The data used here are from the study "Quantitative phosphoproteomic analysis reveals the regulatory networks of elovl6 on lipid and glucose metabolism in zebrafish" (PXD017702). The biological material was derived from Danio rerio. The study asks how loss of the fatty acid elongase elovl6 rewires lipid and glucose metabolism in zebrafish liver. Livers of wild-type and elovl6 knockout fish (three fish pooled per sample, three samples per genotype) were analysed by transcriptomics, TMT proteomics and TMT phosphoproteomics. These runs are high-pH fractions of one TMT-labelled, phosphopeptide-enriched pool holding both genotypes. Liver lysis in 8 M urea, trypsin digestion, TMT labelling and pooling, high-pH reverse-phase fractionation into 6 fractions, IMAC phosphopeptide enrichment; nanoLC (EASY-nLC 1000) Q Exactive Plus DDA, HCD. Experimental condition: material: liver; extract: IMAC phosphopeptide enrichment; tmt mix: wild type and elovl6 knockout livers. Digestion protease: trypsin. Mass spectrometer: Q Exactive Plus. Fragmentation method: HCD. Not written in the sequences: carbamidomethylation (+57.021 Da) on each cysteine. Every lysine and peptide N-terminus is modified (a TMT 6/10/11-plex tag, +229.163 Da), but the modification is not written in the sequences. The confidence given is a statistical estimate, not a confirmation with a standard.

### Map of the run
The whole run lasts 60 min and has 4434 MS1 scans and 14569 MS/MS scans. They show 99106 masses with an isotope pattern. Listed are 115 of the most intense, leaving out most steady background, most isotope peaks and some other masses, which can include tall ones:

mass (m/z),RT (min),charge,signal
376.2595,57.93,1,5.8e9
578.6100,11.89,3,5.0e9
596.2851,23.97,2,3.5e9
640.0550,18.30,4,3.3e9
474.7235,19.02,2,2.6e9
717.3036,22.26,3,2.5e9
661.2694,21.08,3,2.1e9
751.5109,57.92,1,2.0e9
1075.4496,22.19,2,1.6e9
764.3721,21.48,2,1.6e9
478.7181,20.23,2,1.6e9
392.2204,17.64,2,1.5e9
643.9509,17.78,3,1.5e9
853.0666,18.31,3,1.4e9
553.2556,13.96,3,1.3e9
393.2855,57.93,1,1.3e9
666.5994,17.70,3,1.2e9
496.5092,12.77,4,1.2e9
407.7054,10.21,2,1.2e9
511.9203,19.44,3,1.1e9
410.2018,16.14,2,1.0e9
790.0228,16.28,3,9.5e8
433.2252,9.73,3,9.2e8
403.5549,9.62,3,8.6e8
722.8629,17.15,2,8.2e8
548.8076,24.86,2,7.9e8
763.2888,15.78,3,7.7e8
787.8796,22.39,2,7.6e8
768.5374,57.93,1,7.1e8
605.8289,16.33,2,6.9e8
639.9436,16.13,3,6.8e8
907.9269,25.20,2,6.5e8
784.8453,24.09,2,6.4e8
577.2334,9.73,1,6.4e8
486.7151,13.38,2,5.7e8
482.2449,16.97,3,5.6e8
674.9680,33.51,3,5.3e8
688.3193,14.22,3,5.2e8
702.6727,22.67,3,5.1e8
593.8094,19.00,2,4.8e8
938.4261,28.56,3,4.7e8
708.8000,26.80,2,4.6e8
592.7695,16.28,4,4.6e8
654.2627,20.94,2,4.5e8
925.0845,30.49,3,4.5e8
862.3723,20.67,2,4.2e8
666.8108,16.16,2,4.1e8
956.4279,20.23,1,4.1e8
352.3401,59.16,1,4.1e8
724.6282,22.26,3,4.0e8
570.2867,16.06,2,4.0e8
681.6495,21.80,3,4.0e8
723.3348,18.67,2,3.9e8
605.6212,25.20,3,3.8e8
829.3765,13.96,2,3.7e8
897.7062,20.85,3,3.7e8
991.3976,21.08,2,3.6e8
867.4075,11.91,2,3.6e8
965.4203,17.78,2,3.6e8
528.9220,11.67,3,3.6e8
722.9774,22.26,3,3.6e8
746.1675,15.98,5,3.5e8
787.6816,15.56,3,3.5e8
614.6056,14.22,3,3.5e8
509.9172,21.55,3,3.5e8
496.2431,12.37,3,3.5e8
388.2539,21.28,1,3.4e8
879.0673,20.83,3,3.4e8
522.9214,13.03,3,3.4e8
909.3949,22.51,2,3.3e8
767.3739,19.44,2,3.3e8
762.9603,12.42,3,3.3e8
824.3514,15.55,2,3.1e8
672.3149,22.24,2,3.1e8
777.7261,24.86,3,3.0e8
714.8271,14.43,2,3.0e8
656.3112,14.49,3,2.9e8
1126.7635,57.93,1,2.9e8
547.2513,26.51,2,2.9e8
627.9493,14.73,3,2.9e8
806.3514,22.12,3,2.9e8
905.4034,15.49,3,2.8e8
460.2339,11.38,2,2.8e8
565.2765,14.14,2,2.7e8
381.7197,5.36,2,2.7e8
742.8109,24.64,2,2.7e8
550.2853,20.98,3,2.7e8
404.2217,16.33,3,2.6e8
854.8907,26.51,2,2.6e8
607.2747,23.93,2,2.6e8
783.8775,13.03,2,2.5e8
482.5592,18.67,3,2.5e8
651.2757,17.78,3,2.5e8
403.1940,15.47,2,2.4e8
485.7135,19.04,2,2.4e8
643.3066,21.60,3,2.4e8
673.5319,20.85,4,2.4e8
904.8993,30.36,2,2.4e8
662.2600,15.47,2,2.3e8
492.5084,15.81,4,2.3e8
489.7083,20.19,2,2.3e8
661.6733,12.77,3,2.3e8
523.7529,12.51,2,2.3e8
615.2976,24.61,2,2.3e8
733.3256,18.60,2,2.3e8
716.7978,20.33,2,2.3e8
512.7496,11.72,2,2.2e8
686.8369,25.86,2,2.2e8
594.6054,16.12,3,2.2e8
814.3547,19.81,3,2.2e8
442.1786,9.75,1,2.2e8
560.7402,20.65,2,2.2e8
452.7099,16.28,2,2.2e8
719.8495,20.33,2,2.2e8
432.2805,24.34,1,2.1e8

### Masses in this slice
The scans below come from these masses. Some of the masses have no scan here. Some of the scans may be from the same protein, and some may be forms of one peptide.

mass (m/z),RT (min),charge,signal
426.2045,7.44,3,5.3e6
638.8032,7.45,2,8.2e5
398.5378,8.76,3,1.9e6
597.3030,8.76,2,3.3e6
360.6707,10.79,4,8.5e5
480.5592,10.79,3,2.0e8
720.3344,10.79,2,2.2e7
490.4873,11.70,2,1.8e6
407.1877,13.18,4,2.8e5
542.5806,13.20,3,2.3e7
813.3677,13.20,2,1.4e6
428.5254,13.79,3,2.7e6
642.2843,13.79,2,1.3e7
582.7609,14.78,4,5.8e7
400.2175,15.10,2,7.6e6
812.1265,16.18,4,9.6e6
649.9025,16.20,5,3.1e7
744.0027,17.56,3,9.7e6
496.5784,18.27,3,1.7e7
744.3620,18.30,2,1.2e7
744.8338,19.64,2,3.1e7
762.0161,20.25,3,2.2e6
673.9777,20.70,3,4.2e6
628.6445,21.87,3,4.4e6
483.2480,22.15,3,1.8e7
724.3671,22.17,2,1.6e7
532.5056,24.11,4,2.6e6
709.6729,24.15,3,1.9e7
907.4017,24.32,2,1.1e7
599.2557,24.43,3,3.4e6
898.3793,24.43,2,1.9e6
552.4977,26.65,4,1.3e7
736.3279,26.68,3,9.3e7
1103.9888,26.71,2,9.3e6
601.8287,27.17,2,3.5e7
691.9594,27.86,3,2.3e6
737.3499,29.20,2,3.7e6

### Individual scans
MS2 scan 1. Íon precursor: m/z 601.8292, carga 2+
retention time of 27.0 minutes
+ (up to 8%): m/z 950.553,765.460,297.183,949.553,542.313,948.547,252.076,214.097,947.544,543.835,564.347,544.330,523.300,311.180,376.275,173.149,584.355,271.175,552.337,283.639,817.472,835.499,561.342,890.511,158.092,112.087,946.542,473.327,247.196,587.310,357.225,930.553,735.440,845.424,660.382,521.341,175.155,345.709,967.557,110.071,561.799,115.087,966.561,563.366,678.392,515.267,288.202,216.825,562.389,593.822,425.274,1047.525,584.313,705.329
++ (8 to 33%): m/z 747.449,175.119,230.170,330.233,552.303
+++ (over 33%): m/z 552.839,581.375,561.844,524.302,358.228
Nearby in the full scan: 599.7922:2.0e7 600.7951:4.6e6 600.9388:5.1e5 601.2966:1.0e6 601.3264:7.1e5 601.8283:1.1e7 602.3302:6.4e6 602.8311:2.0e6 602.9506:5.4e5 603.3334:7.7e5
ID: QPS[Phospho]PPVLR - 0.70
Peak assignments: imm(R-NH3) 112.087 | y1-NH3 158.092 | y1 175.119 | whole tag 230.170 | y2-NH3 271.175 | y2 288.202 | a1 330.233 | b1 358.228 | b3-H3PO4 524.302 | p-H3PO4 2+ 552.839 | y5-NH3 564.347 | y5 581.375 | y7-H3PO4 747.449 | b6-H3PO4 817.472 | y7 845.424 | b7-H3PO4 930.553

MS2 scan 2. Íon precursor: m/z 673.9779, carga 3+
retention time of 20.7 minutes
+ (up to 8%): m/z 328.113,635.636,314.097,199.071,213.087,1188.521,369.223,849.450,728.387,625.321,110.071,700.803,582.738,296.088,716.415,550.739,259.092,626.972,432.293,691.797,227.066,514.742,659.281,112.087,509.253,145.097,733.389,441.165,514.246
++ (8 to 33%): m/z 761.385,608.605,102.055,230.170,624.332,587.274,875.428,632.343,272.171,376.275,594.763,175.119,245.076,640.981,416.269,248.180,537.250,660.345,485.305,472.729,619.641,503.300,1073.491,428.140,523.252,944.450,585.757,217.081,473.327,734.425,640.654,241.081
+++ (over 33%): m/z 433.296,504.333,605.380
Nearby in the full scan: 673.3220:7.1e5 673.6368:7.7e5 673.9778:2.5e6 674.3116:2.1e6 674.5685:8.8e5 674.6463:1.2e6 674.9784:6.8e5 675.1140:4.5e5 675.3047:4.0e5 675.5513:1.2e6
ID: SVSEENS[Phospho]EDETAGK - 0.99
Peak assignments: imm(E) 102.055 | internal-SE-H2O 199.071 | internal-SE 217.081 | internal-ED-H2O 227.066 | whole tag 230.170 | internal-EE-H2O 241.081 | internal-ED 245.076 | internal-EE 259.092 | y1 376.275 | b2 416.269 | y2 433.296 | b3 503.300 | y3 504.333 | y4 605.380 | b4 632.343 | y5-H2O 716.415 | a5 733.389 | y5 734.425 | b5 761.385 | y6 849.450 | b6 875.428 | b7-H3PO4 944.450 | b8-H3PO4 1073.491 | b9-H3PO4 1188.521

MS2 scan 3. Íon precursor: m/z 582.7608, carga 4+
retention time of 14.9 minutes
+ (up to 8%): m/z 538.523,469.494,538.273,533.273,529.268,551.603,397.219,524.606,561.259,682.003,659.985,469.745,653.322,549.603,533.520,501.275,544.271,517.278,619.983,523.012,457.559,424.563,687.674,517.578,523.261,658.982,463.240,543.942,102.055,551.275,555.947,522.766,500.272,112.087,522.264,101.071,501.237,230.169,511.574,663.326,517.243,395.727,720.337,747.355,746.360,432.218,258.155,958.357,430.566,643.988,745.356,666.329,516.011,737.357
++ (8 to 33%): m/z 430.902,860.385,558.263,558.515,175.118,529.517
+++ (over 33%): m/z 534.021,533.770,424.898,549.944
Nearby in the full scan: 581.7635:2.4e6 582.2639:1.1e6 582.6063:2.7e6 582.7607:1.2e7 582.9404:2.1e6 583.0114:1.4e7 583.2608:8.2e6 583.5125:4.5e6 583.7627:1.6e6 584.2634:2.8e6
ID: not identified

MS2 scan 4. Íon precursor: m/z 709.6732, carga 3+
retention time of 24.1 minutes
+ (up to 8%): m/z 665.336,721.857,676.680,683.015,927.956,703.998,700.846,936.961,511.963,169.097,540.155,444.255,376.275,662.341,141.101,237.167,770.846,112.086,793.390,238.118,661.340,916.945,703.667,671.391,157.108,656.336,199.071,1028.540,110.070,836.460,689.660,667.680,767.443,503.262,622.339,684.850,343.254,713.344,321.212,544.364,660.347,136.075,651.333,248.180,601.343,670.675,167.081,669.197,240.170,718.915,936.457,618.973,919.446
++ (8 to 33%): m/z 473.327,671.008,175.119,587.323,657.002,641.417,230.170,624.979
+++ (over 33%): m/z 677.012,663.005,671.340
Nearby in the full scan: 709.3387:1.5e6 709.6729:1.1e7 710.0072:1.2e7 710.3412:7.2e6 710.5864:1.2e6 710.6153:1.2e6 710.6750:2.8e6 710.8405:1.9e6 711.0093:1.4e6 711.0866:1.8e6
ID: VGGLDEIDRS[Phospho]DSRQDR - 0.85
Peak assignments: imm(R-NH3) 112.086 | y1-H2O 157.108 | y1 175.119 | whole tag 230.170 | y5 661.340 | b5 671.391 | p-H3PO4 3+ 677.012 | b11-H3PO4 2+ 684.850 | p-H2O 3+ 703.667 | p-NH3 3+ 703.998 | b14 2+ 919.446 | b15-H3PO4 2+ 927.956 | b8 1028.540

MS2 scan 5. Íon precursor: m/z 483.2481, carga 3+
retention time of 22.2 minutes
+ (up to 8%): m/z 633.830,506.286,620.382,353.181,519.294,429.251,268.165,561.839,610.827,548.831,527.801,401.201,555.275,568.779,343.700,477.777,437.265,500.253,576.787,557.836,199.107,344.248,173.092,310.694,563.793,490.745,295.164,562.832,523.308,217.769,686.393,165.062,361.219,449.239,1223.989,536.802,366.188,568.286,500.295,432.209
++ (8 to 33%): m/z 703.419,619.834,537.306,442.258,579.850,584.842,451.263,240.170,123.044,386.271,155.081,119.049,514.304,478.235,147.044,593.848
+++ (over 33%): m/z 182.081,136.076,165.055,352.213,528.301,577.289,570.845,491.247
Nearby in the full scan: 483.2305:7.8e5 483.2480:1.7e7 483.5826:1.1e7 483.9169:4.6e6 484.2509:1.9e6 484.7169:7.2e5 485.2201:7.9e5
ID: RPHT[Phospho]PTPGIY - 0.98
Peak assignments: imm(Y) 136.076 | internal-PG 155.081 | y1 182.081 | internal-PT 199.107 | internal-PGI 268.165 | y2 295.164 | b3 2+ 310.694 | b4-H3PO4 2+ 352.213 | internal-PTPG 353.181 | b1 386.271 | b4 2+ 401.201 | y4 449.239 | b6-H3PO4 2+ 451.263 | b6-H2O 2+ 491.247 | b6 2+ 500.253 | b8-H3PO4 2+ 528.301 | b8-H2O 2+ 568.286 | b8-NH3 2+ 568.779 | b8 2+ 577.289 | b9-H3PO4 2+ 584.842 | b3 620.382 | b9 2+ 633.830 | b4-H3PO4 703.419

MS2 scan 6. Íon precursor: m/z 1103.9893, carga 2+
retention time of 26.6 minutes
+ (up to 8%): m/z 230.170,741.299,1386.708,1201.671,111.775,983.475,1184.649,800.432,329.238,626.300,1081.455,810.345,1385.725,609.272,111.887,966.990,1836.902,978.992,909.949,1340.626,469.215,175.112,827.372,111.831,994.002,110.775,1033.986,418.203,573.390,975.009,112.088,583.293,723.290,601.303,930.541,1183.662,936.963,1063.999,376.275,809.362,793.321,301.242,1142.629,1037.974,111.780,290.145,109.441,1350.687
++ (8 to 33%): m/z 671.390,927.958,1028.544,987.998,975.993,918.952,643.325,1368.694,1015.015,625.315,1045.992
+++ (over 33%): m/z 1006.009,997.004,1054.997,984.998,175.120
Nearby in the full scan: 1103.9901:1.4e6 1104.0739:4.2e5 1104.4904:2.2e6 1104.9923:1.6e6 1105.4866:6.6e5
Compared with scan 4, this peptide measures about 79.97 Da heavier. The peaks in common include that scan's b5, b8 and y1. Moved by the same mass: scan 4's y5 to 741.299.
ID: VGGLDEIDRS[Phospho]DS[Phospho]RQDR - 0.99
Peak assignments: imm(R-NH3) 112.088 | y1 175.120 | whole tag 230.170 | y2 290.145 | a1 301.242 | b1 329.238 | y3 418.203 | y5-H3PO4 643.325 | b5 671.390 | y5-H2O 723.290 | y5 741.299 | b6 800.432 | b8 1028.544 | p-H3PO4 2+ 1054.997 | y8-H3PO4 1081.455 | b9 1184.649 | b11-H3PO4 1368.694

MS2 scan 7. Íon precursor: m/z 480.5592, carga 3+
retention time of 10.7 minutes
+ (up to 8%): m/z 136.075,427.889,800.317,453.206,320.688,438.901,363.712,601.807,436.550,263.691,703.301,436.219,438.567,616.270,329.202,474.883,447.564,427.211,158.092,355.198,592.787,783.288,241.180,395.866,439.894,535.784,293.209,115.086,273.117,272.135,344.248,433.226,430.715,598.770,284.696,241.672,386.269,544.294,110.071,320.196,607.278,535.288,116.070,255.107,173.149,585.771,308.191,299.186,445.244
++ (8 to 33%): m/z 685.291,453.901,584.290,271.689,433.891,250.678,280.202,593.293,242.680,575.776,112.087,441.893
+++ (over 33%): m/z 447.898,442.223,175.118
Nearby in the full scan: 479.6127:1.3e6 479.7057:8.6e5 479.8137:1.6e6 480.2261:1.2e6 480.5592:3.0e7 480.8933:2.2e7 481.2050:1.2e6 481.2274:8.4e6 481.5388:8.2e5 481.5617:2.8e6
ID: RRDS[Phospho]YYDR - 0.99
Peak assignments: imm(R-NH3) 112.087 | imm(Y) 136.075 | y1-NH3 158.092 | y1 175.118 | b2 2+ 271.689 | y2-H2O 272.135 | y2-NH3 273.117 | b3-H2O 2+ 320.196 | b3-NH3 2+ 320.688 | b3 2+ 329.202 | b4-H3PO4 2+ 363.712 | b1 386.269 | b5-H3PO4 2+ 445.244 | p-H3PO4 3+ 447.898 | y3 453.206 | p-NH3 3+ 474.883 | b7-H3PO4 2+ 584.290 | y4 616.270 | y5-H3PO4 685.291 | y6-H3PO4 800.317

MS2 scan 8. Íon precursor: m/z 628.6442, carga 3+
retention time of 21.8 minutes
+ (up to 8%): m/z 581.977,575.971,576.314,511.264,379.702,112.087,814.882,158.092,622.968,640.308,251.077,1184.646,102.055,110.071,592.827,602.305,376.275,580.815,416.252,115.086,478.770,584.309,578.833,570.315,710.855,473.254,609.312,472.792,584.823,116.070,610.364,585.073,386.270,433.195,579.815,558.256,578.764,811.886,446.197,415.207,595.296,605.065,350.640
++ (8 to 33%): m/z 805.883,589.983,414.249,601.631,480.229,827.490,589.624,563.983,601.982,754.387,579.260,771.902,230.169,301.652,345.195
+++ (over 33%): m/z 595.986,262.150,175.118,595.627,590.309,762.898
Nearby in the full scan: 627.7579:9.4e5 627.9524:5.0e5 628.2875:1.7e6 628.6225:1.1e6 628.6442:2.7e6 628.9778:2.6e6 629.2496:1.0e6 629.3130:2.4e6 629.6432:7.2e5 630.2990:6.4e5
ID: RVGGLDEIDRS[Phospho]DSR - 0.99
Peak assignments: imm(E) 102.055 | imm(R-NH3) 112.087 | y1-NH3 158.092 | y1 175.118 | whole tag 230.169 | y2 262.150 | y5-H3PO4 2+ 301.652 | y5 2+ 350.640 | b1 386.270 | b6 2+ 414.249 | y4-H3PO4 446.197 | b7 2+ 478.770 | y8-H3PO4 2+ 480.229 | b9-NH3 2+ 584.309 | b9 2+ 592.827 | p-H3PO4 3+ 595.986 | p-NH3 3+ 622.968 | b12-H3PO4 2+ 762.898 | b12 2+ 811.886 | b6 827.490 | b9 1184.646

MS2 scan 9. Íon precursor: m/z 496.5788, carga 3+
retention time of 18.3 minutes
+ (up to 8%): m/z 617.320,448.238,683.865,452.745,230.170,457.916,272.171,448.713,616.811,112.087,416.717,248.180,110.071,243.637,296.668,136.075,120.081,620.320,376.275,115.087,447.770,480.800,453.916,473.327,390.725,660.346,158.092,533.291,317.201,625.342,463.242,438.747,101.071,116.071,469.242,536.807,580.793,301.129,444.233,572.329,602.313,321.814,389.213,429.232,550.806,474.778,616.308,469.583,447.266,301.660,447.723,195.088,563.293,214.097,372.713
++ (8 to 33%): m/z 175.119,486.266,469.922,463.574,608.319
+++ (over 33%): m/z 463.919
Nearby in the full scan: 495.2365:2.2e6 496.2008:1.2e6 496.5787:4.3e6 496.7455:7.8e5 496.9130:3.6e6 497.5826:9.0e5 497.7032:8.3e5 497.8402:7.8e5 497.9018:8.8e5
ID: SFS[Phospho]SQRPVDR - 0.85; or S[Phospho]FSSQRPVDR - 0.10
The peaks do not settle the modification site.
Peak assignments (top candidate): imm(Q) 101.071 | imm(R-NH3) 112.087 | imm(F) 120.081 | y1-NH3 158.092 | y1 175.119 | whole tag 230.170 | y4 2+ 243.637 | b1 317.201 | y3 389.213 | y7 2+ 429.232 | b6-H3PO4 2+ 452.745 | p-H3PO4 3+ 463.919 | y4-NH3 469.242 | y4 486.266 | b3-H3PO4 533.291 | b8-H3PO4 2+ 550.806 | b9-H3PO4 2+ 608.319 | b4-H3PO4 620.320 | y5-NH3 625.342

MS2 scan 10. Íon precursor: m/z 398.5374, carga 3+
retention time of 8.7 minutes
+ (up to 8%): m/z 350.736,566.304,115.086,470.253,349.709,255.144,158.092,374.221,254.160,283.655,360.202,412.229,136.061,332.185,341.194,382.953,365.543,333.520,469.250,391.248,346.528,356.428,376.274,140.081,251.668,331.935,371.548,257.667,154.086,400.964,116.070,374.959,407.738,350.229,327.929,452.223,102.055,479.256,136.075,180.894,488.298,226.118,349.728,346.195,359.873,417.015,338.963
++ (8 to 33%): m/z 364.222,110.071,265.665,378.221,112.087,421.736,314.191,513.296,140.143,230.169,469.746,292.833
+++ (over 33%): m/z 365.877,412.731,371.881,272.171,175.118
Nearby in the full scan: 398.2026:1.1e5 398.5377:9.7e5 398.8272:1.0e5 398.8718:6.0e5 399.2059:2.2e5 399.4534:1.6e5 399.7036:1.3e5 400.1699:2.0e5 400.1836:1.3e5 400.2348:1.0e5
ID: GSRPQS[Phospho]PR - 0.99
Peak assignments: imm(R-NH3) 112.087 | y1-NH3 158.092 | y1 175.118 | internal-PQ 226.118 | whole tag 230.169 | y2-H2O 254.160 | y2-NH3 255.144 | b3 2+ 265.665 | y2 272.171 | y5-H3PO4 2+ 283.655 | b4 2+ 314.191 | y3-H3PO4 341.194 | p-H3PO4 3+ 365.877 | b2 374.221 | b5 2+ 378.221 | b6-H3PO4 2+ 412.731 | y4-H3PO4 469.250 | b3-NH3 513.296 | y5-H3PO4 566.304

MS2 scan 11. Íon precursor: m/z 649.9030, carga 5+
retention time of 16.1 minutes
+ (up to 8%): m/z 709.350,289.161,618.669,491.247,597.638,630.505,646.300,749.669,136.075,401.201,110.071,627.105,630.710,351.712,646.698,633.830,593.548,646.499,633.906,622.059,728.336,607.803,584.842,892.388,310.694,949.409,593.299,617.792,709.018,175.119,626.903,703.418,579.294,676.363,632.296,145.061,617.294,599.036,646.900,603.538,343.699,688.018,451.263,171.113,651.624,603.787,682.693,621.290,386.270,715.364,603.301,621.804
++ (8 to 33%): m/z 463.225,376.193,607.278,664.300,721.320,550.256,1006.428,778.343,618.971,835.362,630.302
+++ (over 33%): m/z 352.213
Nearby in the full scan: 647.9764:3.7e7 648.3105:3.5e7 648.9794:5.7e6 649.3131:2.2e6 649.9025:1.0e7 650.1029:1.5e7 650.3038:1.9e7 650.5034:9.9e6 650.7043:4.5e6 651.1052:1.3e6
Relative to scan 5, this peptide measures about 1797.76 Da heavier. Recurring here: that scan's b1, b3 2+, b4 2+ and b9 2+.
ID: RPHT[Phospho]PTPGIYM[Oxidation]GRPTHN[Deamidated]GGGGGGGGSSSGGR - 0.75; or RPHT[Phospho]PTPGIYM[Oxidation]GRPTHNGGGGGGGGSSSGGR picked at isotope +1 - 0.10
The 1 Da shift has two readings: isotope or deamidation.
Peak assignments (top candidate): imm(H) 110.071 | imm(Y) 136.075 | internal-GS 145.061 | internal-GI 171.113 | y1 175.119 | y3 289.161 | b3 2+ 310.694 | b4-H3PO4 2+ 352.213 | y4 376.193 | b1 386.270 | b4 2+ 401.201 | b6-H3PO4 2+ 451.263 | y5 463.225 | b6-H2O 2+ 491.247 | y6 550.256 | b9-H3PO4 2+ 584.842 | y7 607.278 | p-H3PO4 5+ 630.302 | p-H3PO4 5+ M+1 630.505 | p-H3PO4 5+ M+2 630.710 | b9 2+ 633.830 | p-H2O 5+ 646.300 | p-NH3 5+ 646.499 | p-NH3 5+ M+1 646.698 | p-NH3 5+ M+2 646.900 | y8 664.300 | b4-H3PO4 703.418 | b16 3+ 709.018 | b16 3+ M+1 709.350 | b10 2+ 715.364 | y9 721.320 | y25 3+ 749.669 | y10 778.343 | y11 835.362 | y12 892.388 | y13 949.409 | y14 1006.428

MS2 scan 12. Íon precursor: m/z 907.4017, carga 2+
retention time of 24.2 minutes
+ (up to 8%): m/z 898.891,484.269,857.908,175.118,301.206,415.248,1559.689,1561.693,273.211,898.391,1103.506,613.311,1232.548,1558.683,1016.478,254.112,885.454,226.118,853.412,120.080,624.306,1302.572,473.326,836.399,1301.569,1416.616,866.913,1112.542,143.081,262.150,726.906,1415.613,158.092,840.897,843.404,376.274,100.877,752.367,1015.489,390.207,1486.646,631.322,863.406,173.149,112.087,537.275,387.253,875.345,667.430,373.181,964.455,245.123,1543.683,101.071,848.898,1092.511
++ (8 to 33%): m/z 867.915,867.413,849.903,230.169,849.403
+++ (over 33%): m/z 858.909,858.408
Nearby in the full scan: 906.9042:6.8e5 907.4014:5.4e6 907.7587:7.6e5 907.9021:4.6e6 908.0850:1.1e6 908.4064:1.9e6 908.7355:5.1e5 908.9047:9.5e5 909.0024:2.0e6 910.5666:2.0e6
ID: ANS[Phospho]ESYTQSFQSR - 0.98
Peak assignments: imm(Q) 101.071 | imm(R-NH3) 112.087 | imm(F) 120.080 | y1-NH3 158.092 | y1 175.118 | whole tag 230.169 | y2-NH3 245.123 | y2 262.150 | a1 273.211 | b1 301.206 | y3-NH3 373.181 | a2 387.253 | y3 390.207 | b2 415.248 | b3-H3PO4 484.269 | y4 537.275 | b4-H3PO4 613.311 | y5 624.306 | y6 752.367 | y7 853.412 | p-H3PO4 2+ 858.408 | p-H3PO4 2+ M+1 858.909 | b6-H3PO4 863.406 | p-H2O 2+ 898.391 | p-NH3 2+ 898.891 | b7-H3PO4 964.455 | y8 1016.478 | b8-H3PO4 1092.511 | y9 1103.506 | y10 1232.548 | y11-H3PO4 1301.569 | y11-H3PO4 M+1 1302.572 | y12-H3PO4 1415.613 | y12-H3PO4 M+1 1416.616

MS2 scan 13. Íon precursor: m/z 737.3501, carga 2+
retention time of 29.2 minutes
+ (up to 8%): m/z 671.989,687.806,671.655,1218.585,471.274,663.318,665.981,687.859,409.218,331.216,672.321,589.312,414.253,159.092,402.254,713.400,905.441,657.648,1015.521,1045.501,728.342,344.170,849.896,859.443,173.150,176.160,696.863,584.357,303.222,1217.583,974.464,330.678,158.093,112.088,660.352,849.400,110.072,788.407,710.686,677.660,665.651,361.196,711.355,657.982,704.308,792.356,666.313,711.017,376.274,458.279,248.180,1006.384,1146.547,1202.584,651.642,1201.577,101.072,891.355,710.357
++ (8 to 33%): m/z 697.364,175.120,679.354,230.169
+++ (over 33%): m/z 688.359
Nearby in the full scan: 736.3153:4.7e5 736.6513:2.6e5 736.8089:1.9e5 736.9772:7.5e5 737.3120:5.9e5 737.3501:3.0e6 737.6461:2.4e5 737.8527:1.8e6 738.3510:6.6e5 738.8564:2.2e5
ID: TAS[Phospho]LESSQWR - 0.99
Peak assignments: imm(R-NH3) 112.088 | y1-NH3 158.093 | imm(W) 159.092 | y1 175.120 | whole tag 230.169 | a1 303.222 | b1 331.216 | y2-NH3 344.170 | y2 361.196 | b2 402.254 | b3-H3PO4 471.274 | b4-H3PO4 584.357 | y5 663.318 | p-H3PO4 2+ 688.359 | b5-H3PO4 713.400 | p-H2O 2+ 728.342 | y6 792.356 | y7 905.441 | y8-H3PO4 974.464 | b8-H3PO4 1015.521 | y9-H3PO4 1045.501

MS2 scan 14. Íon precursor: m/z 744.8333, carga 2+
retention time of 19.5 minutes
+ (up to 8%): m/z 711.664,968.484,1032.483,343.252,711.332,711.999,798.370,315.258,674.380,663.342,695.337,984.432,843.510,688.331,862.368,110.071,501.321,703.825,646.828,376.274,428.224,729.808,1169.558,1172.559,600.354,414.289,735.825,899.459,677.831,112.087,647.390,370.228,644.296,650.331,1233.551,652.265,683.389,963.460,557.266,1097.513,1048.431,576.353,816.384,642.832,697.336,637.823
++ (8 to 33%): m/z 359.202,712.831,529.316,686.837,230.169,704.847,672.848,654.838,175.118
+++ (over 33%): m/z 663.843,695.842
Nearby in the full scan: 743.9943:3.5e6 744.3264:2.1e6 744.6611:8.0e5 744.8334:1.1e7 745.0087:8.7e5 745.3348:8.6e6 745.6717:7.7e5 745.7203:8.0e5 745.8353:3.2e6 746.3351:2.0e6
ID: LADAM[Oxidation]SES[Phospho]PSR - 0.99
Peak assignments: imm(R-NH3) 112.087 | y1 175.118 | whole tag 230.169 | a1 315.258 | b1 343.252 | y3 359.202 | b2 414.289 | y4-H3PO4 428.224 | a3 501.321 | b3 529.316 | y5-H3PO4 557.266 | b4 600.354 | y6-H3PO4 644.296 | b5-CH4SO 683.389 | p-H3PO4 2+ 695.842 | p-CH4SO 2+ 712.831 | p-H2O 2+ 735.825 | y8-H3PO4 862.368 | b7-CH4SO 899.459 | b7 963.460 | b8-H3PO4 1032.483 | y10-H3PO4 1048.431

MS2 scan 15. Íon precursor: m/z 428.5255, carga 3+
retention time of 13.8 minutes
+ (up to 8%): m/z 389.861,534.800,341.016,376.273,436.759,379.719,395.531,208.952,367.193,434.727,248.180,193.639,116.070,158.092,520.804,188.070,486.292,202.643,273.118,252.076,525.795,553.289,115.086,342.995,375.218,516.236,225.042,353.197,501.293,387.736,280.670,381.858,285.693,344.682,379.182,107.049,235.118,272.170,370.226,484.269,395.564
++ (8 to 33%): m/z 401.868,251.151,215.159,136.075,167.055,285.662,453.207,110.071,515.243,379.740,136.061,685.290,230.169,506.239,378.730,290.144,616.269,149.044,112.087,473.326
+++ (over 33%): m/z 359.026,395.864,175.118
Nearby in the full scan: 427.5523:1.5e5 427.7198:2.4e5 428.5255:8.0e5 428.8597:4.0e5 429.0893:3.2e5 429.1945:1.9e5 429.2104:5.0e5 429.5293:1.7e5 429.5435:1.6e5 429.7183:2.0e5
Relative to scan 7, the neutral mass is about 156.10 Da lighter. Recurring here: scan 7's y1, y3 and y4. Shifted by that mass, divided by the ion's charge: scan 7's b2 2+ to 193.639 (b1 2+ here), b3 2+ to 251.151 (b2 2+ here).
ID: RDS[Phospho]YYDR - 0.99
Peak assignments: imm(R-NH3) 112.087 | imm(Y) 136.075 | y1-NH3 158.092 | y1 175.118 | b1 2+ 193.639 | whole tag 230.169 | b2 2+ 251.151 | y2-NH3 273.118 | b3-H3PO4 2+ 285.662 | y2 290.144 | b4-H3PO4 2+ 367.193 | p-H3PO4 3+ 395.864 | y3 453.207 | b2-NH3 484.269 | b2 501.293 | b6-H3PO4 2+ 506.239 | y4 616.269 | y5-H3PO4 685.290

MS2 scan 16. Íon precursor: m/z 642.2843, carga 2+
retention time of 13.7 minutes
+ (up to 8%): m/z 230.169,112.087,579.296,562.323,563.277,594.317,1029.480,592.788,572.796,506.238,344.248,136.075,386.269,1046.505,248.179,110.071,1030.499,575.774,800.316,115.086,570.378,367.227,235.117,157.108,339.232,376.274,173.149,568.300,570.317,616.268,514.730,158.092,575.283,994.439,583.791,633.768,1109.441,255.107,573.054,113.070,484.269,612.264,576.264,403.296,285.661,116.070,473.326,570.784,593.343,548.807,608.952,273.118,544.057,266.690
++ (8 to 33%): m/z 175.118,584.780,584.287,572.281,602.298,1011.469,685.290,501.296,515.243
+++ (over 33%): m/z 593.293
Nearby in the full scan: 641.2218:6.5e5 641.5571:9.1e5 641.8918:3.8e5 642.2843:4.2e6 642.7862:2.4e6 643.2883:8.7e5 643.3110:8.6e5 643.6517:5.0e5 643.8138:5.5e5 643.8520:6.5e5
The same neutral mass as scan 15, in a different charge state and at about the same time. Recurring here: that scan's b2, y1 and y4.
ID: RDS[Phospho]YYDR - 0.99
Peak assignments: imm(R-NH3) 112.087 | imm(Y) 136.075 | y1-H2O 157.108 | y1-NH3 158.092 | y1 175.118 | whole tag 230.169 | y2-NH3 273.118 | b1 386.269 | b2-NH3 484.269 | b2 501.296 | b6-H3PO4 2+ 506.238 | b3-H3PO4 570.317 | p-H3PO4 2+ 593.293 | y4 616.268 | p-NH3 2+ 633.768 | y5-H3PO4 685.290 | y6-H3PO4 800.316 | b6-H3PO4 1011.469 | b6 1109.441

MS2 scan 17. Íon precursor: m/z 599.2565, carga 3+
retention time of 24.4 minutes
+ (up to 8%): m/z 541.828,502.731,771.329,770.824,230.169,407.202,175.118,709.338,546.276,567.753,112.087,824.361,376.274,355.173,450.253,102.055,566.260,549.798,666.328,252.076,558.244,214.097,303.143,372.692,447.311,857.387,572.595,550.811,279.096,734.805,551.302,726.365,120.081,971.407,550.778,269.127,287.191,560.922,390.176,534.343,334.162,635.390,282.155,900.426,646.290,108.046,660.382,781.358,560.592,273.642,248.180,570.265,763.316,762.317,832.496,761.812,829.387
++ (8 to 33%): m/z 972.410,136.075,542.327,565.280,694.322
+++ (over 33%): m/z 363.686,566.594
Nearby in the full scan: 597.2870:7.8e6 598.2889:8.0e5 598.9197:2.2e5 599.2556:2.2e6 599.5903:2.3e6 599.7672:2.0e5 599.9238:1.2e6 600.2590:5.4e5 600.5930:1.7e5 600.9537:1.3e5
ID: GYDEYDYRYS[Phospho]R - 0.99
Peak assignments: imm(E) 102.055 | imm(R-NH3) 112.087 | imm(Y) 136.075 | y1 175.118 | whole tag 230.169 | internal-YD 279.096 | y4-H3PO4 2+ 282.155 | b1 287.191 | y5-H3PO4 2+ 363.686 | y3-H3PO4 407.202 | b2 450.253 | y7-H3PO4 2+ 502.731 | b3 565.280 | p-H3PO4 3+ 566.594 | b8 2+ 646.290 | a4 666.328 | b4 694.322 | y5-H3PO4 726.365 | a5 829.387 | b5 857.387 | b6 972.410

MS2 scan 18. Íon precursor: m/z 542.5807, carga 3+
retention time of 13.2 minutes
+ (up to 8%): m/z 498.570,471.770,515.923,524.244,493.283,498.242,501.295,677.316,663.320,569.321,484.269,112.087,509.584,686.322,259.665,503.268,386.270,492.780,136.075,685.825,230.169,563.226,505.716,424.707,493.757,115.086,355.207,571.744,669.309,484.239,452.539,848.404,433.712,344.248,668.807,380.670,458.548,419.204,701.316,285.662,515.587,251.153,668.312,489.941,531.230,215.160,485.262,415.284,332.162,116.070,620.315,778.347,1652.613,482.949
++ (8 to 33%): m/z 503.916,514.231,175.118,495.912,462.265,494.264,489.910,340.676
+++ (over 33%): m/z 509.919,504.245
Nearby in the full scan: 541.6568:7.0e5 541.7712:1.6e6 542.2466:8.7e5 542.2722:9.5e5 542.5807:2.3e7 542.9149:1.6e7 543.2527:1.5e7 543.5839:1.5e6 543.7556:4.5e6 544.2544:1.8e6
ID: RDS[Phospho]YDRGYER - 0.99
Peak assignments: imm(R-NH3) 112.087 | imm(Y) 136.075 | y1 175.118 | whole tag 230.169 | b2 2+ 251.153 | b3-H3PO4 2+ 285.662 | y5-NH3 2+ 332.162 | y5 2+ 340.676 | b1 386.270 | b5-H3PO4 2+ 424.707 | b2-NH3 484.269 | b2 501.295 | p-H3PO4 3+ 509.919 | y8-H3PO4 2+ 514.231 | y4 524.244 | b7-NH3 2+ 571.744 | y5-NH3 663.320 | b9-H3PO4 2+ 677.316 | y6-NH3 778.347 | b5-H3PO4 848.404

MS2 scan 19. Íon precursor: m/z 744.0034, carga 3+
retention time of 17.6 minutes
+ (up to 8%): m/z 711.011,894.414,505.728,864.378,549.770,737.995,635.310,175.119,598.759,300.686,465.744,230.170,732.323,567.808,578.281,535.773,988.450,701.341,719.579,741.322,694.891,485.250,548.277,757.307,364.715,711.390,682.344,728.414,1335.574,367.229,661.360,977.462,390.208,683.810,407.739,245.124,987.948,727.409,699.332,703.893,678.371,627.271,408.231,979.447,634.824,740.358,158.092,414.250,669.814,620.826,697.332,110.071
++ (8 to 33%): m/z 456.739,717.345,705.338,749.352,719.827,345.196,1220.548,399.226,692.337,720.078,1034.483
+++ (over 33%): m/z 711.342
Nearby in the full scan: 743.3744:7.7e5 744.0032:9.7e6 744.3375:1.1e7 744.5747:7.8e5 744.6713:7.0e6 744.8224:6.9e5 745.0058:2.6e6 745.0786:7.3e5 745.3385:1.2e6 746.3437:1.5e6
ID: DVRQS[Phospho]DGEGLDNSGTGASR - 0.99
Peak assignments: y1-NH3 158.092 | y1 175.119 | whole tag 230.170 | y2-NH3 245.124 | b3 2+ 300.686 | b1 345.196 | b4 2+ 364.715 | y4 390.208 | b5-H3PO4 2+ 399.226 | b6-H3PO4 2+ 456.739 | b7-H3PO4 2+ 485.250 | b6 2+ 505.728 | y6 548.277 | b8-H3PO4 2+ 549.770 | b9-H3PO4 2+ 578.281 | b8 2+ 598.759 | b9 2+ 627.271 | b10-H3PO4 2+ 634.824 | y7 635.310 | b10 2+ 683.810 | b11-H3PO4 2+ 692.337 | p-H3PO4 3+ 711.342 | b4-NH3 711.390 | y8-NH3 732.323 | p-H2O 3+ 737.995 | b11 2+ 741.322 | y8 749.352 | y9 864.378 | y18-H3PO4 2+ 894.414 | y10 977.462 | b18-H3PO4 2+ 979.447 | y11 1034.483 | y13 1220.548 | y14 1335.574

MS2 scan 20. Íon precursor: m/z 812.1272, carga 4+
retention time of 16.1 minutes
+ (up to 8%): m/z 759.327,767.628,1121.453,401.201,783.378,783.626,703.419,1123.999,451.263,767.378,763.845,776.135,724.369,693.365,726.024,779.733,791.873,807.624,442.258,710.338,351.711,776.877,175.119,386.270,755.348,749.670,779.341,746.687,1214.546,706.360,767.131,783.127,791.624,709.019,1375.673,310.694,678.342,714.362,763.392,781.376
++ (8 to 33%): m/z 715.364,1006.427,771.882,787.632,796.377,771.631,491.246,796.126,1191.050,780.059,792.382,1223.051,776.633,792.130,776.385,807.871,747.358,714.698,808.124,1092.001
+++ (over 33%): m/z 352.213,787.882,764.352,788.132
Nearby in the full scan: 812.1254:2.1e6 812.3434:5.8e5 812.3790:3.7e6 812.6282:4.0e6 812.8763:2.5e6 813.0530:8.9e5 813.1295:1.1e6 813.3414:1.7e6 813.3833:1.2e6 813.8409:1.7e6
Compared with scan 5, the neutral mass is about 1797.76 Da heavier. Shared peaks include scan 5's b1, b3 2+ and b4 2+.
ID: RPHT[Phospho]PTPGIYM[Oxidation]GRPTHN[Deamidated]GGGGGGGGSSSGGR - 0.90
Peak assignments: y1 175.119 | b3 2+ 310.694 | b4-H3PO4 2+ 352.213 | b1 386.270 | b4 2+ 401.201 | b6-H3PO4 2+ 451.263 | b6-H2O 2+ 491.246 | b4-H3PO4 703.419 | b10-H2O 2+ 706.360 | b16 3+ 709.019 | b10 2+ 715.364 | b17 3+ 747.358 | y25 3+ 749.670 | b4-H2O 783.378 | p-H3PO4 4+ 787.632 | p-H3PO4 4+ M+1 787.882 | p-H3PO4 4+ M+2 788.132 | p-CH4SO 4+ 796.126 | p-CH4SO 4+ M+1 796.377 | p-H2O 4+ 807.624 | p-NH3 4+ 807.871 | p-NH3 4+ M+1 808.124 | y14 1006.427 | y25-CH4SO 2+ 1092.001 | y15 1121.453 | y25 2+ 1123.999 | y27-CH4SO 2+ 1191.050 | y27-NH3 2+ 1214.546 | y27 2+ 1223.051

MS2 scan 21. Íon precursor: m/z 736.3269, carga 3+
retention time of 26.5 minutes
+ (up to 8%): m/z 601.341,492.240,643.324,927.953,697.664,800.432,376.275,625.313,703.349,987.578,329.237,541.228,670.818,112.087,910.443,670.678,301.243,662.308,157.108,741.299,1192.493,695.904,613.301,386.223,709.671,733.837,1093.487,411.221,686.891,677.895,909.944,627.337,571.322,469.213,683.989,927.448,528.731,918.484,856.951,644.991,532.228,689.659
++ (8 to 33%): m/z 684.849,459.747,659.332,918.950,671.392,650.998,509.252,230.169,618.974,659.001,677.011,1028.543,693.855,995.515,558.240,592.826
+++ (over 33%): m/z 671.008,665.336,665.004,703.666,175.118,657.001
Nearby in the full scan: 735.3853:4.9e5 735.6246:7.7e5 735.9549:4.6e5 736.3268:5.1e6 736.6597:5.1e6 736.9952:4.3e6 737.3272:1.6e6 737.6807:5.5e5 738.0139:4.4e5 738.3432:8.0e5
Same neutral mass as scan 6, in a different charge state and at about the same time. Recurring here: scan 6's b1, b5, b6, b8, y1 and y5.
ID: VGGLDEIDRS[Phospho]DS[Phospho]RQDR - 0.99
Peak assignments: imm(R-NH3) 112.087 | y1-H2O 157.108 | y1 175.118 | whole tag 230.169 | a1 301.243 | b1 329.237 | y8-H3PO4 2+ 541.228 | b9 2+ 592.826 | b10-H3PO4 2+ 627.337 | y5-H3PO4 643.324 | b5 671.392 | b11-H3PO4 2+ 684.849 | p-H3PO4 3+ 703.666 | b11 2+ 733.837 | y5 741.299 | b6 800.432 | b8 1028.543

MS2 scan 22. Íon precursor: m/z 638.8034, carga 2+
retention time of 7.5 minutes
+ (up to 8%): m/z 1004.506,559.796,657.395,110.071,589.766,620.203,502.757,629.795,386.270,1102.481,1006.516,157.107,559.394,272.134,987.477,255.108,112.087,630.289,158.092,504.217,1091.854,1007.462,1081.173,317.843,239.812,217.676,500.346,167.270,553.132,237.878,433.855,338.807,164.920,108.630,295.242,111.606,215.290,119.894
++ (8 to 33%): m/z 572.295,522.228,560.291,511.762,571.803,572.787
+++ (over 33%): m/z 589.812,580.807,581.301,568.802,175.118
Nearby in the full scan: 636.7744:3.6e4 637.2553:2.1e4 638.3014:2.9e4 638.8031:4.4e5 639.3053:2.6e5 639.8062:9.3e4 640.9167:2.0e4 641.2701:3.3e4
ID: RRDS[Phospho]YDR - 0.95
Peak assignments: imm(R-NH3) 112.087 | y1-H2O 157.107 | y1-NH3 158.092 | y1 175.118 | y2-H2O 272.134 | b1 386.270 | b6-H3PO4 2+ 502.757 | y4-H3PO4 522.228 | p-H3PO4 2+ 589.812 | y4 620.203 | p-H2O 2+ 629.795 | p-NH3 2+ 630.289 | b3 657.395 | b6-H3PO4 1004.506 | b6 1102.481

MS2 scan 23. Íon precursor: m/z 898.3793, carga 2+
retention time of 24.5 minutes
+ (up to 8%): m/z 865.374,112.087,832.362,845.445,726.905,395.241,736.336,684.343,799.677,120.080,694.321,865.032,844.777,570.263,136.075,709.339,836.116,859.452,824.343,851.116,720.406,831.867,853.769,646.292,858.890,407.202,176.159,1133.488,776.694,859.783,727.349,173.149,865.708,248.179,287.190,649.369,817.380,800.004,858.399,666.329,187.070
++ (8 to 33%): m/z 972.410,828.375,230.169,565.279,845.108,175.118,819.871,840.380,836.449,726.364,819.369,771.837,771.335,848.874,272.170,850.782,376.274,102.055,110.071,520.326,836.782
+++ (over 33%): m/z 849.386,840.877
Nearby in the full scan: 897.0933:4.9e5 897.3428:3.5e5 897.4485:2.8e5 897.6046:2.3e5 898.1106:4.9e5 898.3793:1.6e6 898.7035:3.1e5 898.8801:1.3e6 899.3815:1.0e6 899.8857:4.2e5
The same neutral mass as scan 17, in a different charge state and at about the same time. The peaks in common include scan 17's b1, b3, b4, b6, b8 2+ and y1.
ID: GYDEYDYRYS[Phospho]R - 0.99
Peak assignments: imm(E) 102.055 | imm(R-NH3) 112.087 | imm(Y) 136.075 | y1 175.118 | whole tag 230.169 | b1 287.190 | y3-H3PO4 407.202 | b3 565.279 | b8 2+ 646.292 | a4 666.329 | b4 694.321 | y5-H3PO4 726.364 | y5 824.343 | p-H3PO4 2+ 849.386 | b6 972.410 | y8-H3PO4 1133.488

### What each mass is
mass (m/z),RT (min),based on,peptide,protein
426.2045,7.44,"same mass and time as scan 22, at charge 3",RRDS[Phospho]YDR,a variant or close relative of tra2a
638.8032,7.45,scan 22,RRDS[Phospho]YDR,a variant or close relative of tra2a
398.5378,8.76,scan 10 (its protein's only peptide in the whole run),GSRPQS[Phospho]PR,ppp1r13bb (rests on one peptide)
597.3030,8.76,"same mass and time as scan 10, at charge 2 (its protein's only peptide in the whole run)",GSRPQS[Phospho]PR,ppp1r13bb (rests on one peptide)
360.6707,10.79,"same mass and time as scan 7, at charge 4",RRDS[Phospho]YYDR,tra2a
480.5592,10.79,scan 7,RRDS[Phospho]YYDR,tra2a
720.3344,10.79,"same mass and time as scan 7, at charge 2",RRDS[Phospho]YYDR,tra2a
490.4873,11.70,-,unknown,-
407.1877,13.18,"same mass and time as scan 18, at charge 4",RDS[Phospho]YDRGYER,a variant or close relative of tra2a
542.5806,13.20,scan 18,RDS[Phospho]YDRGYER,a variant or close relative of tra2a
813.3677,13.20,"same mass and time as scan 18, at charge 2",RDS[Phospho]YDRGYER,a variant or close relative of tra2a
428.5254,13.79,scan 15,RDS[Phospho]YYDR,tra2a
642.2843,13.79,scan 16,RDS[Phospho]YYDR,tra2a
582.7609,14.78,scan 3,unknown,-
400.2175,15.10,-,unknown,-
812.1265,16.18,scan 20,RPHT[Phospho]PTPGIYM[Oxidation]GRPTHN[Deamidated]GGGGGGGGSSSGGR,tra2a
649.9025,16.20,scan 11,RPHT[Phospho]PTPGIYM[Oxidation]GRPTHN[Deamidated]GGGGGGGGSSSGGR (uncertain),tra2a
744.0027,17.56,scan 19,DVRQS[Phospho]DGEGLDNSGTGASR,prrc2c
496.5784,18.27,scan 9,SFS[Phospho]SQRPVDR (site uncertain),prrc2c
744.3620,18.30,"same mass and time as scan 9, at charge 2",SFS[Phospho]SQRPVDR (site uncertain),prrc2c
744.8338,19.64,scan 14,LADAM[Oxidation]SES[Phospho]PSR,bcas3
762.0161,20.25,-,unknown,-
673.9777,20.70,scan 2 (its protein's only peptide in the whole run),SVSEENS[Phospho]EDETAGK,acaca (rests on one peptide)
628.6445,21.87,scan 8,RVGGLDEIDRS[Phospho]DSR,sstr2a
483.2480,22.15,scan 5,RPHT[Phospho]PTPGIY,tra2a
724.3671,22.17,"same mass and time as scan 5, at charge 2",RPHT[Phospho]PTPGIY,tra2a
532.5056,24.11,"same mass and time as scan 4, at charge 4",VGGLDEIDRS[Phospho]DSRQDR,sstr2a
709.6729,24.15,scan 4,VGGLDEIDRS[Phospho]DSRQDR,sstr2a
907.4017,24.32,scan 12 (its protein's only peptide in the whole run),ANS[Phospho]ESYTQSFQSR,pi4k2a (rests on one peptide)
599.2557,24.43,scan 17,GYDEYDYRYS[Phospho]R,tra2a
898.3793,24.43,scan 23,GYDEYDYRYS[Phospho]R,tra2a
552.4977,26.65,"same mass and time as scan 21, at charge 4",VGGLDEIDRS[Phospho]DS[Phospho]RQDR,sstr2a
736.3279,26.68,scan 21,VGGLDEIDRS[Phospho]DS[Phospho]RQDR,sstr2a
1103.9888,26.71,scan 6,VGGLDEIDRS[Phospho]DS[Phospho]RQDR,sstr2a
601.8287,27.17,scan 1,QPS[Phospho]PPVLR (uncertain),"prrc2c, if the peptide is right"
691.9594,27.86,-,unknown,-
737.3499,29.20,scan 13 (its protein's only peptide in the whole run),TAS[Phospho]LESSQWR,jmy (rests on one peptide)

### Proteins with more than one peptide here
- Scans 4, 6, 8 and 21: 2 peptides of Somatostatin receptor type 2 (sstr2a, E7FDL0). These scans cover residues 338-354 of its 379 residues.
- Scans 5, 7, 11, 15, 16, 17, 18, 20, 22 and 23: 7 peptides of Transformer-2 protein homolog alpha (tra2a, Q7T2A0) or of its close relatives.
- Scans 9 and 19: 2 peptides of Protein PRRC2C (prrc2c, A0ACD6B7S9). These scans cover residues 1639-1648 and 2040-2058 of its 2815 residues. Scan 1 may belong here too.